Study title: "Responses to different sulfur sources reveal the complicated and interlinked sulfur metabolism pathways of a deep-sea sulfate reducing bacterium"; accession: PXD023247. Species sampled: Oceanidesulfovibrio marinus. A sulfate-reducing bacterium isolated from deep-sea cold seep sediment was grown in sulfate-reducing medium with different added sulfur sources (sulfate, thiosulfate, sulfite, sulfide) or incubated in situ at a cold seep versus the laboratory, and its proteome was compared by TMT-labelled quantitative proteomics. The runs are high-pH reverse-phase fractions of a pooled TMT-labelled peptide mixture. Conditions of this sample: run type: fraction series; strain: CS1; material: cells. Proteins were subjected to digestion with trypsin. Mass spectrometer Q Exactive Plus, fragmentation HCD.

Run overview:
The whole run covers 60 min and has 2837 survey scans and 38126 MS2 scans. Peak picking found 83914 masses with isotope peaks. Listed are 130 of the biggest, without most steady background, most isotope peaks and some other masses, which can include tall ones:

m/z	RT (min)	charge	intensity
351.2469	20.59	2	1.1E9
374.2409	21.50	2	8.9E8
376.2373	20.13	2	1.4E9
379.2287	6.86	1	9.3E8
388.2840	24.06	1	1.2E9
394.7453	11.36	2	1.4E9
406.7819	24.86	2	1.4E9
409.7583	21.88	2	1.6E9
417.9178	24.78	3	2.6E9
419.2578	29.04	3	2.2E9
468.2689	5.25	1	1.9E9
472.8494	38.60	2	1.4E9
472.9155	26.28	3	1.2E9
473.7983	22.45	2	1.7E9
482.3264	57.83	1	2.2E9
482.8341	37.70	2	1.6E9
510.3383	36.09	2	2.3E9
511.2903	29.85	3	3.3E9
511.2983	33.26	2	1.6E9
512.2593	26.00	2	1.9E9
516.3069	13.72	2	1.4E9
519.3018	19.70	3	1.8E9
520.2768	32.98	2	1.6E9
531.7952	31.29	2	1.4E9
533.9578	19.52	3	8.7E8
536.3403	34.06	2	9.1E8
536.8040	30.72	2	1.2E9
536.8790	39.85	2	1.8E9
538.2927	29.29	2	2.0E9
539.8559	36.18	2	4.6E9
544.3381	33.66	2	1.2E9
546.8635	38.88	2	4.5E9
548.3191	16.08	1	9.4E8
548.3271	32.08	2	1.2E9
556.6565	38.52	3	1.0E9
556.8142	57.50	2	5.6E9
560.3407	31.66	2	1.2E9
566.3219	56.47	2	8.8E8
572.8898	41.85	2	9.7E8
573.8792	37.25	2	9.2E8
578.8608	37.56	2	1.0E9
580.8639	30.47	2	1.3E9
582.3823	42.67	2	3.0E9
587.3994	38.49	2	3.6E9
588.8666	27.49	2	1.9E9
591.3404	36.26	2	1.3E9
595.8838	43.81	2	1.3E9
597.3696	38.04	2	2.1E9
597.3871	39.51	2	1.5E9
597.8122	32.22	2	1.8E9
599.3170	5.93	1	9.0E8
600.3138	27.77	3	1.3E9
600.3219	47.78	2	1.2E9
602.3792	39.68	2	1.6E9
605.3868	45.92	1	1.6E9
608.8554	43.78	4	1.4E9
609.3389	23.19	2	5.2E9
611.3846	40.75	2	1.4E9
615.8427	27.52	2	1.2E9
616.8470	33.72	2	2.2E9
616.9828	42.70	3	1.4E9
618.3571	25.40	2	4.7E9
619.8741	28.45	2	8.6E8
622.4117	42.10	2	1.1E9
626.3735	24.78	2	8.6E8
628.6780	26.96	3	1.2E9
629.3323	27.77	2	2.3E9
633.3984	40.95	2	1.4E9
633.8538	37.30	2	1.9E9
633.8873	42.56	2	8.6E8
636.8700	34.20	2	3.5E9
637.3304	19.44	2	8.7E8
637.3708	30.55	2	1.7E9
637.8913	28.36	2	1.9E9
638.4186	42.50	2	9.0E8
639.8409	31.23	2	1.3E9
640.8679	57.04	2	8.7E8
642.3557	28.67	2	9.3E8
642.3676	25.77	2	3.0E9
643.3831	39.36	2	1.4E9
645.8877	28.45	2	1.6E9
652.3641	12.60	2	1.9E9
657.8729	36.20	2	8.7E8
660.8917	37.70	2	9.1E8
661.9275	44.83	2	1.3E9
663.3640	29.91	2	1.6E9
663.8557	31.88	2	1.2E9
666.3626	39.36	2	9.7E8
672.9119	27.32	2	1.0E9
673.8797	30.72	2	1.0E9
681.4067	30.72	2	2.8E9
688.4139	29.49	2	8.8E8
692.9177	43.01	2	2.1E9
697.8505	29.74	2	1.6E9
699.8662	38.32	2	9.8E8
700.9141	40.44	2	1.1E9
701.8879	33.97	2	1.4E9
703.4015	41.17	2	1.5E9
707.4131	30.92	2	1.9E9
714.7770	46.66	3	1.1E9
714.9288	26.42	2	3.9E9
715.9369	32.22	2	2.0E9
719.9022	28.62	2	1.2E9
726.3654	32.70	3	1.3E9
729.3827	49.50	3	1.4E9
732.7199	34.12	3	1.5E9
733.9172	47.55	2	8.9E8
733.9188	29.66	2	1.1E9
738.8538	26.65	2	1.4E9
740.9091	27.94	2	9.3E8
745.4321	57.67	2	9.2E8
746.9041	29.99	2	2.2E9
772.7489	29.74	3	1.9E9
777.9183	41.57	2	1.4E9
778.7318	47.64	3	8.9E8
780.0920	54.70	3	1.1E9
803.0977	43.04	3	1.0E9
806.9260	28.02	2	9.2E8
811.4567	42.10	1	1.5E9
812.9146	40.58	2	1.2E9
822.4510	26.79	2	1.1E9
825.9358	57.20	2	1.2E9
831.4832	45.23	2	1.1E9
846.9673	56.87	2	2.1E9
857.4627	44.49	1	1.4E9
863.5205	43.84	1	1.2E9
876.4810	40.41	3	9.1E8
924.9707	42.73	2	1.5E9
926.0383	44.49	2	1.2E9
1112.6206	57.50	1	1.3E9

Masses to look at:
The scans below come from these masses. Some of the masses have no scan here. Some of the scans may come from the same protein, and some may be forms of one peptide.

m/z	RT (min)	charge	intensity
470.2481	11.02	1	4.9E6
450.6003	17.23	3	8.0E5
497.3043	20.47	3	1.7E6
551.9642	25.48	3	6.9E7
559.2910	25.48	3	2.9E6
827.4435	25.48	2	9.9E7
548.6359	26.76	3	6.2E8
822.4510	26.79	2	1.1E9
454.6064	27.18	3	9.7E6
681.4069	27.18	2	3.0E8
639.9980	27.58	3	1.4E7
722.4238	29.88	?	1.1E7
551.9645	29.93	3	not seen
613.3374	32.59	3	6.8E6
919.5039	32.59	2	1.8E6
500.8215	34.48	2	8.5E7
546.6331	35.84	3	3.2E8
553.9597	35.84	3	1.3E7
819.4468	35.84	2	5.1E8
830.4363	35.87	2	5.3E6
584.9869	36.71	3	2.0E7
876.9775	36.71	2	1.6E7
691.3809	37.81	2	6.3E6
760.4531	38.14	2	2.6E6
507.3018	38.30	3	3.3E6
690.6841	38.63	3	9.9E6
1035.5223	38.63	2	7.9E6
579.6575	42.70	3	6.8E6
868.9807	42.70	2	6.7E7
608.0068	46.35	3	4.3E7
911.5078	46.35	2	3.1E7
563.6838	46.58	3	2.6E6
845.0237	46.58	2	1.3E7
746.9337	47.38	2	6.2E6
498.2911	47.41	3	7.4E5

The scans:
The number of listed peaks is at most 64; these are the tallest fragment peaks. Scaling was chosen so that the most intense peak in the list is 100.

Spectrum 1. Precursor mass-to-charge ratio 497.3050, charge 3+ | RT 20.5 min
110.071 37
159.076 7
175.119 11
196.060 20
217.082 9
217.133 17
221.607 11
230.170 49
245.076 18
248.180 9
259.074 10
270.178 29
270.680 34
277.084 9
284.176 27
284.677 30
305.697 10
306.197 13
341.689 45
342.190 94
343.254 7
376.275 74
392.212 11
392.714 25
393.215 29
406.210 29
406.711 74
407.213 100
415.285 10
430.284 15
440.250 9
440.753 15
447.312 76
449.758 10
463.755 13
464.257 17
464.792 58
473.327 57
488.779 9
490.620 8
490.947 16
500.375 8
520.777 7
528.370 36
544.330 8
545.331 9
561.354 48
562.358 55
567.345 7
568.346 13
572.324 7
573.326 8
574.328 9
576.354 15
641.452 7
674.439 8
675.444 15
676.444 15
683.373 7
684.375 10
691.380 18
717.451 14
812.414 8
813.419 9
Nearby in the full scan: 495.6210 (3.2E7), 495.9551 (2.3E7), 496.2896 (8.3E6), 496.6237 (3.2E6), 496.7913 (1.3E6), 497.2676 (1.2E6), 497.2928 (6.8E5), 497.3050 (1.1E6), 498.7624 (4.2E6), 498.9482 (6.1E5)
Ions assigned:
230.170 intact tag
376.275 y1
415.285 b2
430.284 y2-NH3
447.312 y2
500.375 a3
528.370 b3
576.354 y3
641.452 b4
691.380 y4
Sequence: K[TMT6plex]GIISADEAK[TMT6plex] 90%; alternatively [TMT6plex]-KGIISADEAK[TMT6plex] 5%
Too few site-determining ions to place the modification firmly.

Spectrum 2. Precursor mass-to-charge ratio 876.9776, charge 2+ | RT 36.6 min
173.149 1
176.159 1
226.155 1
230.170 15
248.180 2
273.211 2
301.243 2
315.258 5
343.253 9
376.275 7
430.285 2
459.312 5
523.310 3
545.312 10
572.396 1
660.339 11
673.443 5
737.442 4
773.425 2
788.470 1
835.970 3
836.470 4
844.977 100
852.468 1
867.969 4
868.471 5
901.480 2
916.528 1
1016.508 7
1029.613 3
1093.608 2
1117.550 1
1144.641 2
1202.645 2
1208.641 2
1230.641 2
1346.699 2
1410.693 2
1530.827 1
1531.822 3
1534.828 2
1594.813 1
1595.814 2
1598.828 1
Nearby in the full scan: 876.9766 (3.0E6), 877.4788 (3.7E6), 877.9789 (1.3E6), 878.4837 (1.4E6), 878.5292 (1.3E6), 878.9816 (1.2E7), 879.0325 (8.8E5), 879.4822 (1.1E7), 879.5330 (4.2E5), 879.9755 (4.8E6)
Ions assigned:
230.170 intact tag
315.258 a1
343.253 b1
376.275 y1
430.285 b2
459.312 y2-CH4SO
523.310 y2
545.312 b3
572.396 y3-CH4SO
660.339 b4
673.443 y4-CH4SO
737.442 y4
773.425 b5
788.470 y5-CH4SO
844.977 precursor-CH4SO 2+
852.468 y5
867.969 precursor-H2O 2+
868.471 precursor-H2O 2+ isotope
901.480 b6
916.528 y6-CH4SO
1016.508 b7
1029.613 y7-CH4SO
1093.608 y7
1117.550 b8
1144.641 y8-CH4SO
1202.645 a9
1208.641 y8
1230.641 b9
1346.699 y10-CH4SO
1410.693 y10
Sequence: [TMT6plex]-ISDDLQDTIM[Oxidation]K[TMT6plex] 99%

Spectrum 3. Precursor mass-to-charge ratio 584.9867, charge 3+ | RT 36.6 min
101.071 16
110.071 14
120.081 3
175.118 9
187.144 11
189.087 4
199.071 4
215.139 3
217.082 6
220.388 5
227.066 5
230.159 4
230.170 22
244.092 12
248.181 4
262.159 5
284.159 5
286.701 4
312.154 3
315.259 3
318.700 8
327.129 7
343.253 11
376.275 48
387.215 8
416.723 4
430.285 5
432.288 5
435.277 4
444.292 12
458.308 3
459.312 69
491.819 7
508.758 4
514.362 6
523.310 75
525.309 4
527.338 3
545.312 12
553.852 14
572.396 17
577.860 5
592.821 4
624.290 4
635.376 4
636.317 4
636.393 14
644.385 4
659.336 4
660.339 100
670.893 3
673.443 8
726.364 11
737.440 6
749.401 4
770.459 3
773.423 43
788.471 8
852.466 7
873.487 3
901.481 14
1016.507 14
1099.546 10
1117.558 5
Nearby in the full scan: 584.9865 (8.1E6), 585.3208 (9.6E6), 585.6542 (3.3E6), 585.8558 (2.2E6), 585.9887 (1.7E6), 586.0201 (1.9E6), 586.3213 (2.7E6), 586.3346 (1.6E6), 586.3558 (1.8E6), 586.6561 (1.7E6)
The same neutral mass as scan 2, in a different charge state and at about the same time. Recurring here: scan 2's b5, b6, b7, b8, y1, y2, y4 and y5.
Ions assigned:
101.071 imm Q
187.144 internal-TI-CO
189.087 internal-DT-CO
199.071 internal-DT-H2O
215.139 internal-TI
217.082 internal-DT
230.159 y2-CH4SO 2+
230.170 intact tag
244.092 internal-QD
262.159 y2 2+
286.701 y3-CH4SO 2+
315.259 a1
318.700 y3 2+
343.253 b1
376.275 y1
430.285 b2
459.312 y2-CH4SO
523.310 y2
545.312 b3
572.396 y3-CH4SO
636.393 y3
660.339 b4
673.443 y4-CH4SO
737.440 y4
773.423 b5
788.471 y5-CH4SO
852.466 y5
873.487 a6
901.481 b6
1016.507 b7
1099.546 b8-H2O
1117.558 b8
Sequence: [TMT6plex]-ISDDLQDTIM[Oxidation]K[TMT6plex] 99%

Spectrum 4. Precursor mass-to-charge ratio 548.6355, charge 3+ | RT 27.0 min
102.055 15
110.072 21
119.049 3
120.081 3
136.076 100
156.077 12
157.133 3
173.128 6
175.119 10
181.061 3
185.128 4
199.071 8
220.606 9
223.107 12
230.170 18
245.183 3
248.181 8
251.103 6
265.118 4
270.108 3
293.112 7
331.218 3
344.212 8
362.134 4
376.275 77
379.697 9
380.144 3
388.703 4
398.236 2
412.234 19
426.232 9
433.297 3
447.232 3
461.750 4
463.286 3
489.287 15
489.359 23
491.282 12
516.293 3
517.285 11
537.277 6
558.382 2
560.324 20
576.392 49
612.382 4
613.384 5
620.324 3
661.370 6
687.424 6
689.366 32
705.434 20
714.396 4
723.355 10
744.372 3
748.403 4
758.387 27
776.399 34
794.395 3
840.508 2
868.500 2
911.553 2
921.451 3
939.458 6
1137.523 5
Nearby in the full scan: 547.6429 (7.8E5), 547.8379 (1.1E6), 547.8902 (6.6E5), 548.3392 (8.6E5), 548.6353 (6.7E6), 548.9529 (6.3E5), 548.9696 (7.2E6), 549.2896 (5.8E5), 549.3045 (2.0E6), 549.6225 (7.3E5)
Ions assigned:
102.055 imm E
136.076 imm Y
223.107 internal-SY-CO
230.170 intact tag
245.183 y2 2+
251.103 internal-SY
265.118 internal-YE-CO
293.112 internal-YE
331.218 b1
344.212 y4-H2O 2+
362.134 internal-ESY-H2O
376.275 y1
380.144 internal-ESY
489.287 b3
489.359 y2
558.382 y3-H2O
560.324 b4
576.392 y3
661.370 a5
687.424 y4-H2O
689.366 b5
705.434 y4
748.403 a6
758.387 b6-H2O
776.399 b6
868.500 y5
921.451 b7-H2O
939.458 b7
1137.523 b9-H2O
Sequence: [TMT6plex]-TSAAESYESLK[TMT6plex] 99%

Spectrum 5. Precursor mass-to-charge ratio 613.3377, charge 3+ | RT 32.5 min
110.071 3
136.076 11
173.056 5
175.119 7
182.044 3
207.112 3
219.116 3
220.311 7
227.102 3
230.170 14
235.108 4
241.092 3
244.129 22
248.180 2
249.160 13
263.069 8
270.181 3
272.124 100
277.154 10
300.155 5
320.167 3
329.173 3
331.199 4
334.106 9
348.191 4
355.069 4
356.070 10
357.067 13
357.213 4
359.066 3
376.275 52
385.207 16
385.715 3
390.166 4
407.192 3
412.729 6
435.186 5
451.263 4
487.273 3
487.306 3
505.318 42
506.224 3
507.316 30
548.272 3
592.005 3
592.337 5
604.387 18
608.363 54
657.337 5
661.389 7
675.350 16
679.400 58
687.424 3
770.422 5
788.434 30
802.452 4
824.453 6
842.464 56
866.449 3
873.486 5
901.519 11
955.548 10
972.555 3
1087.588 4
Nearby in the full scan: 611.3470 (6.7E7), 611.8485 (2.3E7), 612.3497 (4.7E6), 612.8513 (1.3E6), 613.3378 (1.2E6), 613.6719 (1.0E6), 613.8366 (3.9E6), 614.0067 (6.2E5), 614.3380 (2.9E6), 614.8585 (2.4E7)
Ions assigned:
230.170 intact tag
300.155 internal-IAD
334.106 internal-ADM[Oxidation]
376.275 y1
487.273 b2
487.306 y2-H2O
505.318 y2
592.005 precursor-CH4SO 3+
592.337 precursor-CH4SO 3+ isotope
604.387 y3
657.337 b4-H2O
675.350 b4
687.424 y4-CH4SO
770.422 b5-H2O
788.434 b5
802.452 y5-CH4SO
866.449 y5
873.486 y6-CH4SO
901.519 b6
972.555 b7
1087.588 b8
Sequence: [TMT6plex]-QETSIIADM[Oxidation]VEK[TMT6plex] 99%

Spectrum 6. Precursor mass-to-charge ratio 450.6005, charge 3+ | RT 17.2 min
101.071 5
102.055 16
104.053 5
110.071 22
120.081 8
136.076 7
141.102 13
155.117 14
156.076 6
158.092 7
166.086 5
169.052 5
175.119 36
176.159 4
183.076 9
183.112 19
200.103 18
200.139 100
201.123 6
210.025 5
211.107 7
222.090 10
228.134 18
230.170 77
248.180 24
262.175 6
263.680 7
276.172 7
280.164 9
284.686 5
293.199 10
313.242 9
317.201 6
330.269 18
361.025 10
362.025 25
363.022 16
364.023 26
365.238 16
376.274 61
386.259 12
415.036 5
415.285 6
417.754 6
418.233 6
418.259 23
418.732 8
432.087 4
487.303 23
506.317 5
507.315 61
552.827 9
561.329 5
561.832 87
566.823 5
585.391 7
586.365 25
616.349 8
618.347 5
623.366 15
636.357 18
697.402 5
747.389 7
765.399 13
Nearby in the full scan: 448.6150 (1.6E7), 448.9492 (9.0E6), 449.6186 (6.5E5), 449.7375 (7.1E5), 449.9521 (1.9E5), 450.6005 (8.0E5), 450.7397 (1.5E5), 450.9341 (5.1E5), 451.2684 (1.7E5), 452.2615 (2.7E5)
Ions assigned:
102.055 imm E
104.053 imm M
200.139 a2
211.107 b2-NH3
228.134 b2
230.170 intact tag
284.686 b3-NH3 2+
293.199 b3 2+
376.274 y1
487.303 internal-K[TMT6plex]E
507.315 y2
552.827 y5-H2O 2+
561.832 y5 2+
585.391 b3
616.349 internal-K[TMT6plex]EE
618.347 y3-H2O
636.357 y3
697.402 b4-NH3
747.389 y4-H2O
765.399 y4
Sequence: NIK[TMT6plex]EEMK[TMT6plex] 99%

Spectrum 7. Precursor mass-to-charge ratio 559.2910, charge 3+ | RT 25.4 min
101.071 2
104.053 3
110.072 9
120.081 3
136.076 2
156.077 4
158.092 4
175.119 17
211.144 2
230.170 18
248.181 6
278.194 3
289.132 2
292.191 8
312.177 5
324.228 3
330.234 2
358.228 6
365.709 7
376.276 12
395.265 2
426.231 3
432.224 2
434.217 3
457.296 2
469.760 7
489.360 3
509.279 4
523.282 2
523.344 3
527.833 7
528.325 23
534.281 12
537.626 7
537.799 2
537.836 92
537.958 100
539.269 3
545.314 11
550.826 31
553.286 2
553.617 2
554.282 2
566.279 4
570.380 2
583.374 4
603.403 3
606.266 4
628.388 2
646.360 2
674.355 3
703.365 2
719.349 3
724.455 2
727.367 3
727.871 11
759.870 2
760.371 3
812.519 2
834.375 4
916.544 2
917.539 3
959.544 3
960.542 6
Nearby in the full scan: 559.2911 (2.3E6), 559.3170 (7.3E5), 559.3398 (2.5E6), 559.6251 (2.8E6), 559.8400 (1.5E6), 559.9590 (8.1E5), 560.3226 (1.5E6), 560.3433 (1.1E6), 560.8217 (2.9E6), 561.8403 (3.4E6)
Ions assigned:
104.053 imm M
230.170 intact tag
376.276 y1
489.360 y2
534.281 y7-CH4SO 2+
537.958 precursor-CH4SO 3+
545.314 b3
553.286 precursor-H2O 3+
553.617 precursor-NH3 3+
566.279 y7 2+
603.403 y3
646.360 a4
674.355 b4
Sequence: [TMT6plex]-SIDEM[Oxidation]TENLK[TMT6plex], carrying a sodium ion in place of a proton (+21.982 Da) at an undetermined site 35%

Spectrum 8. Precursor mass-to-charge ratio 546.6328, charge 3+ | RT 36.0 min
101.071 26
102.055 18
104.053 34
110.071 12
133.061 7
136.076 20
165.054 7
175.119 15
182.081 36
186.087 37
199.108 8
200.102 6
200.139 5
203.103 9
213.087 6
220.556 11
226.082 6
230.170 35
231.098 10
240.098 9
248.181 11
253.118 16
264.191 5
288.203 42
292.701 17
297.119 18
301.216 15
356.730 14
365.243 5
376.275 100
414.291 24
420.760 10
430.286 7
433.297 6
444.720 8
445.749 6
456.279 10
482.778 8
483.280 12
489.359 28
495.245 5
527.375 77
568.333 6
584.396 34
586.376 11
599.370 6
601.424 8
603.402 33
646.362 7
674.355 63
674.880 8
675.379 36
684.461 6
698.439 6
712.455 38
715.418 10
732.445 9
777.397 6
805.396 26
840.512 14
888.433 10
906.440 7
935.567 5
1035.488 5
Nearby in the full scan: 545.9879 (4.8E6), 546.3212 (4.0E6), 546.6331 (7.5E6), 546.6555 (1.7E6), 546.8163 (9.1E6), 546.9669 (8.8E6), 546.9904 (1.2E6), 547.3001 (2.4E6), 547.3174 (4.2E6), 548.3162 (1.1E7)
Ions assigned:
102.055 imm E
104.053 imm M
230.170 intact tag
376.275 y1
430.286 b2
489.359 y2
586.376 y3-NH3
603.402 y3
646.362 a4
674.355 b4
715.418 y4-NH3
732.445 y4
777.397 a5
805.396 b5
888.433 b6-H2O
906.440 b6
1035.488 b7
Sequence: [TMT6plex]-SIDEMTENLK[TMT6plex] 99%

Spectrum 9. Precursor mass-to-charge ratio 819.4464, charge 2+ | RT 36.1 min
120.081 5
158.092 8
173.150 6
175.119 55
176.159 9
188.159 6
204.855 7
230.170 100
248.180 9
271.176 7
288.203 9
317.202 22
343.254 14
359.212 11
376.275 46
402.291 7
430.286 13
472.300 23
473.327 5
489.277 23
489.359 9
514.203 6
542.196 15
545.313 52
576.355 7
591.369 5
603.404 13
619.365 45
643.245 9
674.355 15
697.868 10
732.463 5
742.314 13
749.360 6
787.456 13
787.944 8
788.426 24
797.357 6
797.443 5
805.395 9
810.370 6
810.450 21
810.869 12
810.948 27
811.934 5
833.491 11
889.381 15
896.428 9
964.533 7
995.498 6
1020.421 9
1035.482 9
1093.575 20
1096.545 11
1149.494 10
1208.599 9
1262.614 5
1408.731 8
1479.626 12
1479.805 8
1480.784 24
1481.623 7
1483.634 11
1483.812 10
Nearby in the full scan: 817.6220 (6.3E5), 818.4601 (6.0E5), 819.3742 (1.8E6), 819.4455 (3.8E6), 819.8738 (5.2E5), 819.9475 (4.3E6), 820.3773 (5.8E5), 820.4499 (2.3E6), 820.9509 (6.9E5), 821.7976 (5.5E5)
Same neutral mass as scan 8, at another charge and at about the same time. Recurring here: that scan's b2, b4, b5, b7, y1, y2 and y3.
Ions assigned:
230.170 intact tag
317.202 b1
376.275 y1
402.291 a2
430.286 b2
489.359 y2
545.313 b3
603.404 y3
674.355 b4
805.395 b5
833.491 y5
964.533 y6
1035.482 b7
1093.575 y7
1208.599 y8
1262.614 b9
Sequence: [TMT6plex]-SIDEMTENLK[TMT6plex] 99%

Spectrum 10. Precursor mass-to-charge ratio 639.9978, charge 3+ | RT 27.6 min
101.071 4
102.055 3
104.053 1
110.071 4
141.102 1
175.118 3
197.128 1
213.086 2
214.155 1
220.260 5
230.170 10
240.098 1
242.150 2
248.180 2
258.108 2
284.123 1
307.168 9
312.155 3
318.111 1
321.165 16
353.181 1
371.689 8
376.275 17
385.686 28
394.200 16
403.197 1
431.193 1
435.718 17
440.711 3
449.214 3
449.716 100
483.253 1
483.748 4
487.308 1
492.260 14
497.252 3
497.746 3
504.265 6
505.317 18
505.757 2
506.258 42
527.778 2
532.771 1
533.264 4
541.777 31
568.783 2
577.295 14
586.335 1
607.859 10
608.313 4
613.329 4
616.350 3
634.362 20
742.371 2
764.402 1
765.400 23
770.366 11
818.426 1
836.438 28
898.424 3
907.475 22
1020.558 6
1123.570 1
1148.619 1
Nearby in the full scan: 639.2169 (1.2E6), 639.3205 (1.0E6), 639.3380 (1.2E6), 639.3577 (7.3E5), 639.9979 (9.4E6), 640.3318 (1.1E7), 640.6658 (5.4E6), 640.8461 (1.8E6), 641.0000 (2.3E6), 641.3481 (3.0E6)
Ions assigned:
101.071 imm Q
102.055 imm E
104.053 imm M
110.071 imm H
214.155 internal-QL-CO
230.170 intact tag
240.098 internal-EQ-H2O
242.150 internal-QL
258.108 internal-EQ
321.165 b3 2+
376.275 y1
385.686 b4 2+
440.711 b5-H2O 2+
449.716 b5 2+
487.308 y2-H2O
497.252 b6-H2O 2+
497.746 b6-NH3 2+
504.265 b2
505.317 y2
506.258 b6 2+
532.771 b7-H2O 2+
533.264 b7-NH3 2+
541.777 b7 2+
568.783 b8-NH3 2+
577.295 b8 2+
613.329 a3
616.350 y3-H2O
634.362 y3
742.371 a4
765.400 y4
770.366 b4
818.426 y5-H2O
836.438 y5
898.424 b5
907.475 y6
1020.558 y7
1148.619 y8
Sequence: [TMT6plex]-E[Dehydrated]YHEQLAAMEEK[TMT6plex] 85%

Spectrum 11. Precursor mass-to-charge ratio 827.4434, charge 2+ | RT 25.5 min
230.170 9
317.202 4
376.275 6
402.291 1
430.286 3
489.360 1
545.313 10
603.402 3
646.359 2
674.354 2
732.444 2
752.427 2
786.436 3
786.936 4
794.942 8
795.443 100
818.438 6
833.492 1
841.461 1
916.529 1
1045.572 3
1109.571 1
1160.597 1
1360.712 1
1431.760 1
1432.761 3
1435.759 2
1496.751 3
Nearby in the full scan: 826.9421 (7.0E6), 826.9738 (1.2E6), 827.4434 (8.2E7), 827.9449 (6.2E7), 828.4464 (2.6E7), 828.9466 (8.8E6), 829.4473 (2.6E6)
Relative to scan 9, this peptide measures about 15.99 Da heavier. Recurring here: that scan's b1, b2, b3, b4, y1, y2, y3 and y5. Shifted by that mass: scan 9's y7 to 1109.571.
Ions assigned:
230.170 intact tag
317.202 b1
376.275 y1
402.291 a2
430.286 b2
489.360 y2
545.313 b3
603.402 y3
646.359 a4
674.354 b4
732.444 y4
795.443 precursor-CH4SO 2+
818.438 precursor-H2O 2+
833.492 y5
916.529 y6-CH4SO
1045.572 y7-CH4SO
1109.571 y7
1160.597 y8-CH4SO
Sequence: [TMT6plex]-SIDEM[Oxidation]TENLK[TMT6plex] 99%

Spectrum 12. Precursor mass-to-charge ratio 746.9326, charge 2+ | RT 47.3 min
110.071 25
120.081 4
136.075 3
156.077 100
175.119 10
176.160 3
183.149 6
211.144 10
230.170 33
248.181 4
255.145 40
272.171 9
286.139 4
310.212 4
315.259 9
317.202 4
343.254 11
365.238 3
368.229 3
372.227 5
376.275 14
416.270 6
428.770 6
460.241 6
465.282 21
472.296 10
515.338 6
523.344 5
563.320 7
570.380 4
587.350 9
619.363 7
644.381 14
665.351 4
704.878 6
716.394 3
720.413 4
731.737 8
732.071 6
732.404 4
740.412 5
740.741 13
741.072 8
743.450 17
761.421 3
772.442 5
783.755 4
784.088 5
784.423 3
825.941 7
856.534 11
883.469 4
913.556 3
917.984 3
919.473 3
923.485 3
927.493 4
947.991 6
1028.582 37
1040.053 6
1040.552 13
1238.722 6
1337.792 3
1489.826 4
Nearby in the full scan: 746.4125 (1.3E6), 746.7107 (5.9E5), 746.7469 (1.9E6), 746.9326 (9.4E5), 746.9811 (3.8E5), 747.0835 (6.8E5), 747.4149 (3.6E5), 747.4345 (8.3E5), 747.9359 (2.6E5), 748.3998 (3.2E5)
Ions assigned:
110.071 imm H
156.077 y1
183.149 internal-PL-CO
211.144 internal-PL
230.170 intact tag
255.145 y2
286.139 internal-IGD
310.212 internal-PLV
317.202 b1
368.229 y3
416.270 b2
465.282 y4
515.338 b3
644.381 b4
732.404 y7-H2O
743.450 b5
856.534 b6
913.556 b7
1028.582 b8
1238.722 b10
1337.792 b11
Sequence: [TMT6plex]-SVVEVIGDPLVH 99%

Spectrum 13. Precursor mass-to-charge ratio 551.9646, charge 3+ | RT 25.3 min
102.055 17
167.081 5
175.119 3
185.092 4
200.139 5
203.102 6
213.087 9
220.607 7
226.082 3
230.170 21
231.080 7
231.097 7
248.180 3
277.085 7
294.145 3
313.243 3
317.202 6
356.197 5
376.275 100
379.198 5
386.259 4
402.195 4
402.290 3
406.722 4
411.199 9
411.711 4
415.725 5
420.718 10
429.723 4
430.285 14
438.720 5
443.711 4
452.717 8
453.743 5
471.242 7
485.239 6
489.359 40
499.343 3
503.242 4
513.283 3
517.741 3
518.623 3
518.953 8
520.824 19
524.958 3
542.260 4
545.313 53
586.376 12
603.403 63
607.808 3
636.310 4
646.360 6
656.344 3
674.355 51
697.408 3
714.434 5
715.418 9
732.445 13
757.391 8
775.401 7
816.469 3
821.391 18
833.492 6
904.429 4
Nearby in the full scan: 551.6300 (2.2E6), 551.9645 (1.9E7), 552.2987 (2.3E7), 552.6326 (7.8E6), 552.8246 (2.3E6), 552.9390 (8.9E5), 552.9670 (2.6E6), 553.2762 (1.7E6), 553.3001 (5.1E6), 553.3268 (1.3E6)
The same neutral mass as scan 11, at another charge and at about the same time. Shared peaks include that scan's b2, b3, b4, y1, y2, y3, y4 and y5.
Ions assigned:
102.055 imm E
203.102 internal-TE-CO
213.087 internal-TE-H2O
230.170 intact tag
231.097 internal-TE
277.085 internal-EM[Oxidation]
317.202 b1
376.275 y1
402.290 a2
430.285 b2
489.359 y2
545.313 b3
586.376 y3-NH3
603.403 y3
646.360 a4
656.344 b4-H2O
674.355 b4
714.434 y4-H2O
715.418 y4-NH3
732.445 y4
757.391 b5-CH4SO
816.469 y5-NH3
821.391 b5
833.492 y5
904.429 b6-H2O
Sequence: [TMT6plex]-SIDEM[Oxidation]TENLK[TMT6plex] 99%

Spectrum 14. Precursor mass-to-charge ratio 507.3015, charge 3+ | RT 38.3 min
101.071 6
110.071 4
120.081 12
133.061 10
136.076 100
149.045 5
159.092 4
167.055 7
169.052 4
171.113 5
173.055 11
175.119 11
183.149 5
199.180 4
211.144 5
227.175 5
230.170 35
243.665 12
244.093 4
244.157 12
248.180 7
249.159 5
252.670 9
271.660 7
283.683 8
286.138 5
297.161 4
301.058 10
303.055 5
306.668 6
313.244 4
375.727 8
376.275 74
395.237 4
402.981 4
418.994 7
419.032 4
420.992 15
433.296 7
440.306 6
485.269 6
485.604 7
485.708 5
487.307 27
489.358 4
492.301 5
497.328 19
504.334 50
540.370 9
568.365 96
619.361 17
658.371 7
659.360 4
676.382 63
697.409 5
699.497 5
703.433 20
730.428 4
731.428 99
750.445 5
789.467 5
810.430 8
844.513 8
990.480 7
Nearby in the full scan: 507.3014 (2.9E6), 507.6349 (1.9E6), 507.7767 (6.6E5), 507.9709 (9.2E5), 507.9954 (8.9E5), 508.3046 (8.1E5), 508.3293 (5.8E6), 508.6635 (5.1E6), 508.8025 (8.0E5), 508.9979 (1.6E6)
Ions assigned:
101.071 imm Q
136.076 imm Y
171.113 internal-LG
173.055 internal-GD
230.170 intact tag
244.093 internal-DQ
244.157 y2-NH3 2+
252.670 y2 2+
286.138 internal-LGD
376.275 y1
395.237 y5 2+
440.306 b2
487.307 y2-NH3
497.328 b3
504.334 y2
540.370 a4
568.365 b4
619.361 y3
658.371 y4-H2O
659.360 y4-NH3
676.382 y4
703.433 a5
731.428 b5
789.467 y5
844.513 b6
Sequence: [TMT6plex]-PLGAYLGDQK[TMT6plex] 99%

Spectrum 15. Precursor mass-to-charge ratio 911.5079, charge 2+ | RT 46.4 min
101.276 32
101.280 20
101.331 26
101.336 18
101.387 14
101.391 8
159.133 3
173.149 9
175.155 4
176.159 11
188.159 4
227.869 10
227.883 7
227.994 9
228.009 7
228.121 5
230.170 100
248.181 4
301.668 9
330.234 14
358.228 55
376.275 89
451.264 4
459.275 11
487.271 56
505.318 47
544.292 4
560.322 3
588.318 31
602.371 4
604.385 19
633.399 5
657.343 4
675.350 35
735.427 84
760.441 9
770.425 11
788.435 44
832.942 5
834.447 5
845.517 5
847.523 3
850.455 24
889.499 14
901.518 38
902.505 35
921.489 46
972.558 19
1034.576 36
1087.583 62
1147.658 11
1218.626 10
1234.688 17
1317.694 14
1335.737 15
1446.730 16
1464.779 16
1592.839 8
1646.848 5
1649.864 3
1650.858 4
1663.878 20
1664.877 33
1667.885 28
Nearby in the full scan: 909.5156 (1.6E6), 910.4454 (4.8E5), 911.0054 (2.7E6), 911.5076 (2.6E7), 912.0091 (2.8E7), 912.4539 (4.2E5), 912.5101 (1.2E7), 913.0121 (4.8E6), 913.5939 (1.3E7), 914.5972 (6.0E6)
Relative to scan 5, this peptide measures about 15.99 Da lighter. Recurring here: that scan's b4, b5, b6, b7, b8, y1, y2 and y3. Moved by the same mass: that scan's y5 to 850.455.
Ions assigned:
230.170 intact tag
330.234 a1
358.228 b1
376.275 y1
459.275 a2
487.271 b2
505.318 y2
560.322 a3
588.318 b3
604.385 y3
657.343 b4-H2O
675.350 b4
735.427 y4
760.441 a5
770.425 b5-H2O
788.435 b5
850.455 y5
901.518 b6
902.505 precursor-H2O 2+
921.489 y6
972.558 b7
1034.576 y7
1087.583 b8
1147.658 y8
1218.626 b9
1234.688 y9
1317.694 b10
1335.737 y10
1446.730 b11
1464.779 y11
Sequence: [TMT6plex]-QETSIIADMVEK[TMT6plex] 99%

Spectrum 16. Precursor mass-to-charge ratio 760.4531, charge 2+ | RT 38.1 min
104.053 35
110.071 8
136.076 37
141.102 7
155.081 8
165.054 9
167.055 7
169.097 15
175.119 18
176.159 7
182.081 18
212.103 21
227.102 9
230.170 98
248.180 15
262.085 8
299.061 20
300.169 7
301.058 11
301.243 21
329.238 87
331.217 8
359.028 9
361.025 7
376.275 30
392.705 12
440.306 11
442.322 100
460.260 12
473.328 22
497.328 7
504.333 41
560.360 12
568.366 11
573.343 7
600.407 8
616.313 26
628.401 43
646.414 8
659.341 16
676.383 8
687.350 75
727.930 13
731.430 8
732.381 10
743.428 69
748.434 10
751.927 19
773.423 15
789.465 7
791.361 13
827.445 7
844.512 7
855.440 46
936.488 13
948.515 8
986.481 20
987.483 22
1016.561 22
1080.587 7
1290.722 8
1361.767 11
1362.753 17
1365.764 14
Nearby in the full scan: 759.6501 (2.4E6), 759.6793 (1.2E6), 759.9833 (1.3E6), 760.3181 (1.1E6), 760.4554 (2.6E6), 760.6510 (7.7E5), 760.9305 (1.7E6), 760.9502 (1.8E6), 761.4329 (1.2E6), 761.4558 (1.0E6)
Same neutral mass as scan 14, at another charge and at about the same time. Recurring here: scan 14's b3, b4, b5, b6, y1, y2, y4 and y5.
Ions assigned:
136.076 imm Y
230.170 intact tag
376.275 y1
440.306 b2
497.328 b3
504.333 y2
568.366 b4
676.383 y4
731.430 b5
751.927 precursor-NH3 2+
789.465 y5
844.512 b6
1016.561 b8
1080.587 y8
Sequence: [TMT6plex]-PLGAYLGDQK[TMT6plex] 90%

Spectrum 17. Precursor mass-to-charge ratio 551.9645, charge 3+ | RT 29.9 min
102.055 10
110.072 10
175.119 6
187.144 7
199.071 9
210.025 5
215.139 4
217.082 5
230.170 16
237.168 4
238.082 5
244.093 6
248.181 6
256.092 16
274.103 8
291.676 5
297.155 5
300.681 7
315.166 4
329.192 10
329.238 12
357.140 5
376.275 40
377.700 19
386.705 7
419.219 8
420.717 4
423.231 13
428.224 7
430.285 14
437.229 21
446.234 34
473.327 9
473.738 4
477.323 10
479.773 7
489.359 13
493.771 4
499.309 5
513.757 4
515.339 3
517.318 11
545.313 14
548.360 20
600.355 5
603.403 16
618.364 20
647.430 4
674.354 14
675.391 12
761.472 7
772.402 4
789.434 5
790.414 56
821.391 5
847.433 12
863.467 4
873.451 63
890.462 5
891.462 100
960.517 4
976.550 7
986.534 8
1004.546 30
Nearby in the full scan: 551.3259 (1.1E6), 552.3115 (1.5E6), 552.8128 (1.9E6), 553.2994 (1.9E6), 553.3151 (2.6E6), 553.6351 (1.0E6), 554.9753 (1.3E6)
Same precursor as scan 13, but 5 min later. Recurring here: that scan's b2, b3, b4, b5, y1, y2 and y3.
Ions assigned:
102.055 imm E
230.170 intact tag
376.275 y1
430.285 b2
489.359 y2
517.318 a3
545.313 b3
603.403 y3
674.354 b4
821.391 b5
Sequence: [TMT6plex]-SIDEM[Oxidation]TENLK[TMT6plex] 99%

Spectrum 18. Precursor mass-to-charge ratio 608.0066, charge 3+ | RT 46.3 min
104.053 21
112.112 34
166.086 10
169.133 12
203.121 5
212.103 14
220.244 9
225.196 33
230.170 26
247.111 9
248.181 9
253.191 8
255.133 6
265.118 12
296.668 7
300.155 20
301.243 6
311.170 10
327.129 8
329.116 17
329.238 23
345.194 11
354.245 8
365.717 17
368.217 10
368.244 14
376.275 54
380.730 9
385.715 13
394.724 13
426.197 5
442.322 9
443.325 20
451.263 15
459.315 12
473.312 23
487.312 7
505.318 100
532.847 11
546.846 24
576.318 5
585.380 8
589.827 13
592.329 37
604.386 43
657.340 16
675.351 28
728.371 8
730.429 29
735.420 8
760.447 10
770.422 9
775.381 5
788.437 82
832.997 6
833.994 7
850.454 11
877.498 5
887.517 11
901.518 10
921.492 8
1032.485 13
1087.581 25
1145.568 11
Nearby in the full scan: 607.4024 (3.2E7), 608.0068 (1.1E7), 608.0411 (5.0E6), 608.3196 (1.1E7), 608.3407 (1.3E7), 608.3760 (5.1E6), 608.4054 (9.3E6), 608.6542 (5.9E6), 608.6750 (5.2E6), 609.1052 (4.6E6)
Same neutral mass as scan 15, at another charge and at about the same time. Shared peaks include scan 15's b6, b8, y1, y2, y3, y4, y5 and y6.
Ions assigned:
104.053 imm M
230.170 intact tag
300.155 internal-IAD
368.217 y4 2+
376.275 y1
487.312 y2-H2O
505.318 y2
604.386 y3
657.340 b4-H2O
675.351 b4
735.420 y4
770.422 b5-H2O
788.437 b5
850.454 y5
901.518 b6
921.492 y6
1087.581 b8
Sequence: [TMT6plex]-QETSIIADMVEK[TMT6plex] 99%

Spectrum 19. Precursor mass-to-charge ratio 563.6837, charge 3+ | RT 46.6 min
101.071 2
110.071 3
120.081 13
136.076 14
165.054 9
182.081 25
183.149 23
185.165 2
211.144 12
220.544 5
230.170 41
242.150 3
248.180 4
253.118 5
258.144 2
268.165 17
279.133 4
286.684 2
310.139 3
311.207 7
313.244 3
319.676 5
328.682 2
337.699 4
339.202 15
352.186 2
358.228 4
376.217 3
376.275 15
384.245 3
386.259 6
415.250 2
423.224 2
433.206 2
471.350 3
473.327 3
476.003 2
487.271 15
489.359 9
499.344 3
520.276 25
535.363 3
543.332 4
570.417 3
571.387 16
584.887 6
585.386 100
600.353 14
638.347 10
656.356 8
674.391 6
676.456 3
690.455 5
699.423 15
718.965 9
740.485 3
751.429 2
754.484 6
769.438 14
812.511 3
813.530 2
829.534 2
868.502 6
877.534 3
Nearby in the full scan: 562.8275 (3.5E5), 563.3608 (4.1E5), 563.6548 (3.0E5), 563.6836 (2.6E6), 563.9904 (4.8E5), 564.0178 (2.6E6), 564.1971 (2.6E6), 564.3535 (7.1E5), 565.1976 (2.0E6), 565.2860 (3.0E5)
Ions assigned:
101.071 imm Q
136.076 imm Y
182.081 y1
183.149 internal-PL-CO
211.144 internal-PL
230.170 intact tag
242.150 internal-LGA
253.118 y2
268.165 internal-PLG
310.139 y3
339.202 internal-PLGA
358.228 b1
423.224 y4
471.350 internal-IK[TMT6plex]
487.271 b2
520.276 y5
570.417 internal-VIK[TMT6plex]
585.386 b6 2+
600.353 b3
690.455 b8 2+
699.423 b4
718.965 b9 2+
754.484 b10 2+
812.511 b5
877.534 y6
Sequence: [TMT6plex]-QEIVIK[TMT6plex]PLGAY 99%

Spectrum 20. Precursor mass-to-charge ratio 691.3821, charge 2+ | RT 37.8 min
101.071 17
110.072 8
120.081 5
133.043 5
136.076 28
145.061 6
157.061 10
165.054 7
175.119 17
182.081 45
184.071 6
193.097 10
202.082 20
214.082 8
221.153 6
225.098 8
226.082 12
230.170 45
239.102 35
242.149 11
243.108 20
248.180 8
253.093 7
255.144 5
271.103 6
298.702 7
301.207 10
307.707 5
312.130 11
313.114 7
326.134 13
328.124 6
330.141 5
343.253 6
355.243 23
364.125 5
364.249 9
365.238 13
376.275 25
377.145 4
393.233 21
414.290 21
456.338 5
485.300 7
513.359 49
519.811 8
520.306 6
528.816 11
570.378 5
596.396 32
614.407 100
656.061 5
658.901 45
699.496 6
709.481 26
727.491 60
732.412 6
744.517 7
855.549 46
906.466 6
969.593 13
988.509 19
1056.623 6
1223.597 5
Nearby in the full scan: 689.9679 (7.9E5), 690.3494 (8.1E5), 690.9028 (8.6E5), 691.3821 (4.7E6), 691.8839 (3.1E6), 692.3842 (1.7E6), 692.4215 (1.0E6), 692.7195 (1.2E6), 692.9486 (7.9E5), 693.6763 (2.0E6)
Ions assigned:
101.071 imm Q
136.076 imm Y
145.061 internal-SG
182.081 y1
184.071 internal-NS-H2O
202.082 internal-NS
230.170 intact tag
239.102 y2
242.149 internal-IQ
243.108 internal-QN
301.207 b1
312.130 internal-QNS-H2O
326.134 y3
330.141 internal-QNS
414.290 b2
513.359 b3
596.396 b4-H2O
614.407 b4
699.496 a5
709.481 b5-H2O
727.491 b5
855.549 b6
969.593 b7
1056.623 b8
Sequence: [TMT6plex]-ALVTIQNSSGY 99%

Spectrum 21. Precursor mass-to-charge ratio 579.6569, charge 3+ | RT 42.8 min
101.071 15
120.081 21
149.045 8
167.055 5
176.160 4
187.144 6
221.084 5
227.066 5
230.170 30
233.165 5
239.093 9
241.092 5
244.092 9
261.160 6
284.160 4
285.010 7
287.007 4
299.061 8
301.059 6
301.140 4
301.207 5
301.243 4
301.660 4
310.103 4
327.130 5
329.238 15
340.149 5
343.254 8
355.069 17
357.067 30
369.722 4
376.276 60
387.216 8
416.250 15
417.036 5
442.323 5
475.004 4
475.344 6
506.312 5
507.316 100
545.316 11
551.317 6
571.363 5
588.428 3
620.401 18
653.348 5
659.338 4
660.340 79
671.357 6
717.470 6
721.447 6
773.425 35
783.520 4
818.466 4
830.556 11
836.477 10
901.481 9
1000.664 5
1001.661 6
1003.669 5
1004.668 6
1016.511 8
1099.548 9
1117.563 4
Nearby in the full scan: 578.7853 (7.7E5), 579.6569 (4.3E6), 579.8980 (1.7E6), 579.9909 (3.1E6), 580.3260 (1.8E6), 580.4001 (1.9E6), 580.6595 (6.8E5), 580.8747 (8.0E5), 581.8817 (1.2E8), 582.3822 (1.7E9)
Compared with scan 3, the neutral mass is about 15.99 Da lighter. Recurring here: that scan's b1, b3, b4, b5, b6, b7, b8 and y1. Moved by the same mass: scan 3's y2 to 507.316, y3 to 620.401, y4 to 721.447, y5 to 836.477.
Ions assigned:
101.071 imm Q
230.170 intact tag
244.092 internal-QD
343.254 b1
376.276 y1
507.316 y2
545.316 b3
620.401 y3
660.340 b4
721.447 y4
773.425 b5
818.466 y5-H2O
836.477 y5
901.481 b6
1016.511 b7
1099.548 b8-H2O
1117.563 b8
Sequence: [TMT6plex]-ISDDLQDTIMK[TMT6plex] 99%

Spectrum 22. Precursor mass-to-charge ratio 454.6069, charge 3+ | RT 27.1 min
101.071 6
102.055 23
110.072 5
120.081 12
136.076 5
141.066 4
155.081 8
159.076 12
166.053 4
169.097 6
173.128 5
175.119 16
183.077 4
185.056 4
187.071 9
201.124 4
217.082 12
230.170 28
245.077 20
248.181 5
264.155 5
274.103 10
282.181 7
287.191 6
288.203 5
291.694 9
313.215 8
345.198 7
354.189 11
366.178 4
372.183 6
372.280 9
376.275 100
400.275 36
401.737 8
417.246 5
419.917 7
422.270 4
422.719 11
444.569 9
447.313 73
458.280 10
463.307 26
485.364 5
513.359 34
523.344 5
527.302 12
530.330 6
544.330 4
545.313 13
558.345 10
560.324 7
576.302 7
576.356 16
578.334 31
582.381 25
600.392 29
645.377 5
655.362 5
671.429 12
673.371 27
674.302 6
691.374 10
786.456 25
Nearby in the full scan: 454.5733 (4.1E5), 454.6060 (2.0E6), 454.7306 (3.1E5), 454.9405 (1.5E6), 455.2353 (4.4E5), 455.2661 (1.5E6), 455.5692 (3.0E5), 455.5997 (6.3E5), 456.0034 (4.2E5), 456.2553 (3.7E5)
Compared with scan 1, the neutral mass is about 128.09 Da lighter. The peaks in common include that scan's y1, y2 and y3. Moved by the same mass: scan 1's b2 to 287.191 (b1 here), b3 to 400.275 (b2 here), b4 to 513.359 (b3 here).
Ions assigned:
102.055 imm E
141.066 internal-SA-H2O
159.076 internal-SA
173.128 internal-IS-CO
187.071 internal-AD
201.124 internal-IS
217.082 internal-DE-CO
230.170 intact tag
245.077 internal-DE
274.103 internal-SAD
287.191 b1
372.280 a2
376.275 y1
400.275 b2
447.313 y2
485.364 a3
513.359 b3
558.345 y3-H2O
576.356 y3
582.381 b4-H2O
600.392 b4
671.429 b5
673.371 y4-H2O
786.456 b6
Sequence: [TMT6plex]-GIISADEAK[TMT6plex] 99%

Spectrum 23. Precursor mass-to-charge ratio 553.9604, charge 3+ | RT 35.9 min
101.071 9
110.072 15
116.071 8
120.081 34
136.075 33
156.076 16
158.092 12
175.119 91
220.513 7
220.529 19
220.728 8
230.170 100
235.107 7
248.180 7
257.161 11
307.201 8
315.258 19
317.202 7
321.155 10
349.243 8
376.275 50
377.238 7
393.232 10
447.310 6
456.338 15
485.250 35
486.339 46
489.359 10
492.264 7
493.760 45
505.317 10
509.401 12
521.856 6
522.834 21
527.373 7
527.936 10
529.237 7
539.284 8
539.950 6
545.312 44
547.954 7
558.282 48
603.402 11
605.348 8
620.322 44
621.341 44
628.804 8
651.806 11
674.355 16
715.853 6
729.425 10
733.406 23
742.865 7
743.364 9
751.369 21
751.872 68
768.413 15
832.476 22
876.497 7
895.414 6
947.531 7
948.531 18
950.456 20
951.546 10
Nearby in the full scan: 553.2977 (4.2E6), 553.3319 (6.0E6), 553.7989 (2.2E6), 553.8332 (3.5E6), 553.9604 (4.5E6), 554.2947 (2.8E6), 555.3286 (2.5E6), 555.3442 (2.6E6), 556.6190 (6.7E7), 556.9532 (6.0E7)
Relative to scan 9, the neutral mass is about 21.98 Da heavier. Recurring here: scan 9's b1, b3, b4, y1, y2 and y3.
Ions assigned:
230.170 intact tag
317.202 b1
376.275 y1
485.250 y6-NH3 2+
489.359 y2
493.760 y6 2+
545.312 b3
547.954 precursor-H2O 3+
558.282 y7 2+
603.402 y3
674.355 b4
Sequence: [TMT6plex]-SIDEMTENLK[TMT6plex] + a sodium ion in place of a proton (+21.982 Da) (site open) 90%

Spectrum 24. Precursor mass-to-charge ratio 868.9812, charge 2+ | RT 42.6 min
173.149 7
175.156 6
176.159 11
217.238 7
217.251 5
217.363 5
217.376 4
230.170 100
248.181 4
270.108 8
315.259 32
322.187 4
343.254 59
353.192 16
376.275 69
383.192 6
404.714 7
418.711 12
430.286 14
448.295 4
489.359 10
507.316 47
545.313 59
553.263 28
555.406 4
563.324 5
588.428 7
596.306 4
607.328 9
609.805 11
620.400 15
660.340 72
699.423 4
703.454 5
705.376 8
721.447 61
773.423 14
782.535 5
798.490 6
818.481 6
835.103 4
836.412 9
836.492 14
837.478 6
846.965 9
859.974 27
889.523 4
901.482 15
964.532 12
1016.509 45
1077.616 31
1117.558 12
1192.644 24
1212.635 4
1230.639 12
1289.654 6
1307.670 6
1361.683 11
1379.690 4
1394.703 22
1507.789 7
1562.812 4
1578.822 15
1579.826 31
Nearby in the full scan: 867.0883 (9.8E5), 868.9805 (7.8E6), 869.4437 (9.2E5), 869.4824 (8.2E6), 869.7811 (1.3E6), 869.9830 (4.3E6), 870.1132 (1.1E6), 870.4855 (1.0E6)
Same neutral mass as scan 21, at another charge and at about the same time. The peaks in common include that scan's b5, b6, b7, b8, y1, y2, y3 and y4.
Ions assigned:
230.170 intact tag
315.259 a1
343.254 b1
376.275 y1
430.286 b2
507.316 y2
545.313 b3
620.400 y3
660.340 b4
721.447 y4
773.423 b5
859.974 precursor-H2O 2+
901.482 b6
964.532 y6
1016.509 b7
1077.616 y7
1117.558 b8
1192.644 y8
1212.635 b9-H2O
1230.639 b9
1289.654 y9-H2O
1307.670 y9
1361.683 b10
1394.703 y10
Sequence: [TMT6plex]-ISDDLQDTIMK[TMT6plex] 99%

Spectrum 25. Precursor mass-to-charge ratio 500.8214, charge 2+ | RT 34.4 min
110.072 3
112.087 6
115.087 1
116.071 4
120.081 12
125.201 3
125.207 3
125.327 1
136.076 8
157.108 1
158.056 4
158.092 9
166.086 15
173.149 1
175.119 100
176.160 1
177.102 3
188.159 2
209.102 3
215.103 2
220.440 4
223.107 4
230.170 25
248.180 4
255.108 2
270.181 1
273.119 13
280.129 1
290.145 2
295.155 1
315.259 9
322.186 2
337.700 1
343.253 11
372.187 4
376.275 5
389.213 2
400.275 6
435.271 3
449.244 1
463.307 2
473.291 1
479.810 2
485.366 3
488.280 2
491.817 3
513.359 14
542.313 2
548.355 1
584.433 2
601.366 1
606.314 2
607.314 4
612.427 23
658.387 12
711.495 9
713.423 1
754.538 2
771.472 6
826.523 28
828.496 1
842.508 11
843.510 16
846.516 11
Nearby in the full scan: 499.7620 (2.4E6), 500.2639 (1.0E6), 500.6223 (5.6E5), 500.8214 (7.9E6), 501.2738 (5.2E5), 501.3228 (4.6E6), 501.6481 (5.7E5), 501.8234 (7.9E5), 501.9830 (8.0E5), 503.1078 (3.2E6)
Ions assigned:
112.087 imm R-NH3
157.108 y1-H2O
158.092 y1-NH3
175.119 y1
215.103 internal-VD
230.170 intact tag
270.181 internal-GLV
273.119 y2-NH3
290.145 y2
315.259 a1
343.253 b1
372.187 y3-NH3
389.213 y3
400.275 b2
485.366 a3
488.280 y4
491.817 precursor-H2O 2+
513.359 b3
584.433 a4
601.366 y5
612.427 b4
658.387 y6
711.495 b5
826.523 b6
Sequence: [TMT6plex]-LGLVVDR 85%; alternatively [TMT6plex]-IGLVVDR 15%
Mass alone cannot separate the I and L versions.

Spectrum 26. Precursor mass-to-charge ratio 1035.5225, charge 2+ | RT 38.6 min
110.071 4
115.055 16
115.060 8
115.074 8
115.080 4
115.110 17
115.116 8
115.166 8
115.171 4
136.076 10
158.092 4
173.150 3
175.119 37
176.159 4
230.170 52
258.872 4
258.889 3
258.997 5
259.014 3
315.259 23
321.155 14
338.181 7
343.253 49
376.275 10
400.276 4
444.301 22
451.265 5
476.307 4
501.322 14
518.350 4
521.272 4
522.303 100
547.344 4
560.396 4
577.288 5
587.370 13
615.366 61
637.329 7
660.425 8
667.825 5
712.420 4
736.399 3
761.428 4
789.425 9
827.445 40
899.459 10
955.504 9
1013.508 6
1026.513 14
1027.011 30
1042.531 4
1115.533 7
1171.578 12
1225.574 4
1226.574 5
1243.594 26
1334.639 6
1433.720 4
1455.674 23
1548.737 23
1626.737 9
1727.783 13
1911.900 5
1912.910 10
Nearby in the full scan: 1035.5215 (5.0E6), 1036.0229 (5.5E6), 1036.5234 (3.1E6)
Ions assigned:
136.076 imm Y
158.092 y1-NH3
175.119 y1
230.170 intact tag
315.259 a1
321.155 y2-NH3
338.181 y2
343.253 b1
444.301 b2
451.265 y3
501.322 b3
522.303 y4
587.370 a4
615.366 b4
637.329 y5
712.420 b5
736.399 y6
827.445 b6
899.459 y7
955.504 b7
1026.513 precursor-H2O 2+
1027.011 precursor-NH3 2+
1042.531 b8
1115.533 y9
1171.578 b9
1225.574 y10-H2O
1226.574 y10-NH3
1243.594 y10
1334.639 b10
1433.720 b11
1455.674 y12
1548.737 b12
1626.737 y14
1727.783 y15
Sequence: [TMT6plex]-LTGNPDQSEYVDALYR 99%

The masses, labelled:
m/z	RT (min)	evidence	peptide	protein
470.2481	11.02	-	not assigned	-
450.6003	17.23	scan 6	NIK[TMT6plex]EEMK[TMT6plex]	Uncharacterized protein (A0ABX6NEM5)
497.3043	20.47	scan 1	K[TMT6plex]GIISADEAK[TMT6plex] (site uncertain)	Chemotaxis protein CheA (A0ABX6ND03)
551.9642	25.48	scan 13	[TMT6plex]-SIDEM[Oxidation]TENLK[TMT6plex]	Uncharacterized protein (A0ABX6NEM5)
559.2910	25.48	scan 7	[TMT6plex]-SIDEM[Oxidation]TENLK[TMT6plex] plus a sodium ion in place of a proton (+21.982 Da), site not determined (only a guess)	Uncharacterized protein (A0ABX6NEM5), if the peptide is right
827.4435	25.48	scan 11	[TMT6plex]-SIDEM[Oxidation]TENLK[TMT6plex]	Uncharacterized protein (A0ABX6NEM5)
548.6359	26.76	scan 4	[TMT6plex]-TSAAESYESLK[TMT6plex]	Uncharacterized protein (A0ABX6NEM5)
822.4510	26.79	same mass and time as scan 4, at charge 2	[TMT6plex]-TSAAESYESLK[TMT6plex]	Uncharacterized protein (A0ABX6NEM5)
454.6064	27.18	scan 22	[TMT6plex]-GIISADEAK[TMT6plex]	Chemotaxis protein CheA (A0ABX6ND03)
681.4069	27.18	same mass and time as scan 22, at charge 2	[TMT6plex]-GIISADEAK[TMT6plex]	Chemotaxis protein CheA (A0ABX6ND03)
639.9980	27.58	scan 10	[TMT6plex]-E[Dehydrated]YHEQLAAMEEK[TMT6plex]	Uncharacterized protein (A0ABX6NEM5)
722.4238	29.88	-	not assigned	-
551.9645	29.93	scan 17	[TMT6plex]-SIDEM[Oxidation]TENLK[TMT6plex]	Uncharacterized protein (A0ABX6NEM5)
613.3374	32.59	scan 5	[TMT6plex]-QETSIIADM[Oxidation]VEK[TMT6plex]	Chemotaxis protein CheA (A0ABX6ND03)
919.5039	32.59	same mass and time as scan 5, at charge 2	[TMT6plex]-QETSIIADM[Oxidation]VEK[TMT6plex]	Chemotaxis protein CheA (A0ABX6ND03)
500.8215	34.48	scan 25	[TMT6plex]-LGLVVDR	Chemotaxis protein CheA (A0ABX6ND03)
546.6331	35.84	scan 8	[TMT6plex]-SIDEMTENLK[TMT6plex]	Uncharacterized protein (A0ABX6NEM5)
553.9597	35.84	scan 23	[TMT6plex]-SIDEMTENLK[TMT6plex] and a sodium ion in place of a proton (+21.982 Da), position not fixed by the fragments	Uncharacterized protein (A0ABX6NEM5)
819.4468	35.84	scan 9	[TMT6plex]-SIDEMTENLK[TMT6plex]	Uncharacterized protein (A0ABX6NEM5)
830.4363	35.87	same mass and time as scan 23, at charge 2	[TMT6plex]-SIDEMTENLK[TMT6plex] and a sodium ion in place of a proton (+21.982 Da), position not fixed by the fragments	Uncharacterized protein (A0ABX6NEM5)
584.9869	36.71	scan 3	[TMT6plex]-ISDDLQDTIM[Oxidation]K[TMT6plex]	Chemotaxis protein CheA (A0ABX6ND03)
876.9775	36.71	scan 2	[TMT6plex]-ISDDLQDTIM[Oxidation]K[TMT6plex]	Chemotaxis protein CheA (A0ABX6ND03)
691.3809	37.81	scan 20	[TMT6plex]-ALVTIQNSSGY	Chemotaxis protein CheA (A0ABX6ND03)
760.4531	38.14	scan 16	[TMT6plex]-PLGAYLGDQK[TMT6plex]	Chemotaxis protein CheA (A0ABX6ND03)
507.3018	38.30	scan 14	[TMT6plex]-PLGAYLGDQK[TMT6plex]	Chemotaxis protein CheA (A0ABX6ND03)
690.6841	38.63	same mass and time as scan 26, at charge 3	[TMT6plex]-LTGNPDQSEYVDALYR	Chemotaxis protein CheA (A0ABX6ND03)
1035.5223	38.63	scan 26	[TMT6plex]-LTGNPDQSEYVDALYR	Chemotaxis protein CheA (A0ABX6ND03)
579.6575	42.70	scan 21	[TMT6plex]-ISDDLQDTIMK[TMT6plex]	Chemotaxis protein CheA (A0ABX6ND03)
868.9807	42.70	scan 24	[TMT6plex]-ISDDLQDTIMK[TMT6plex]	Chemotaxis protein CheA (A0ABX6ND03)
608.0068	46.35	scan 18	[TMT6plex]-QETSIIADMVEK[TMT6plex]	Chemotaxis protein CheA (A0ABX6ND03)
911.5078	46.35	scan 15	[TMT6plex]-QETSIIADMVEK[TMT6plex]	Chemotaxis protein CheA (A0ABX6ND03)
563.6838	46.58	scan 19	[TMT6plex]-QEIVIK[TMT6plex]PLGAY	Chemotaxis protein CheA (A0ABX6ND03)
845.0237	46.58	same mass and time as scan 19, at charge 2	[TMT6plex]-QEIVIK[TMT6plex]PLGAY	Chemotaxis protein CheA (A0ABX6ND03)
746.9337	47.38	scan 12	[TMT6plex]-SVVEVIGDPLVH	Chemotaxis protein CheA (A0ABX6ND03)
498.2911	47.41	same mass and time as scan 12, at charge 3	[TMT6plex]-SVVEVIGDPLVH	Chemotaxis protein CheA (A0ABX6ND03)

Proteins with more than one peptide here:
- Scans 1, 2, 3, 5, 12, 14, 15, 16, 18, 19, 20, 21, 22, 24, 25 and 26: 10 peptides of Chemotaxis protein CheA (E8L03_05850, A0ABX6ND03). These scans cover residues 398-424, 460-471, 653-663, 705-716, 777-786, 934-940 and 945-960 of its 991 residues.
- Scans 4, 6, 8, 9, 10, 11, 13, 17 and 23: 4 peptides of Uncharacterized protein (E8L03_09015, A0ABX6NEM5). These scans cover residues 54-65, 68-74, 107-117 and 130-139 of its 145 residues. Scan 7 may belong here too.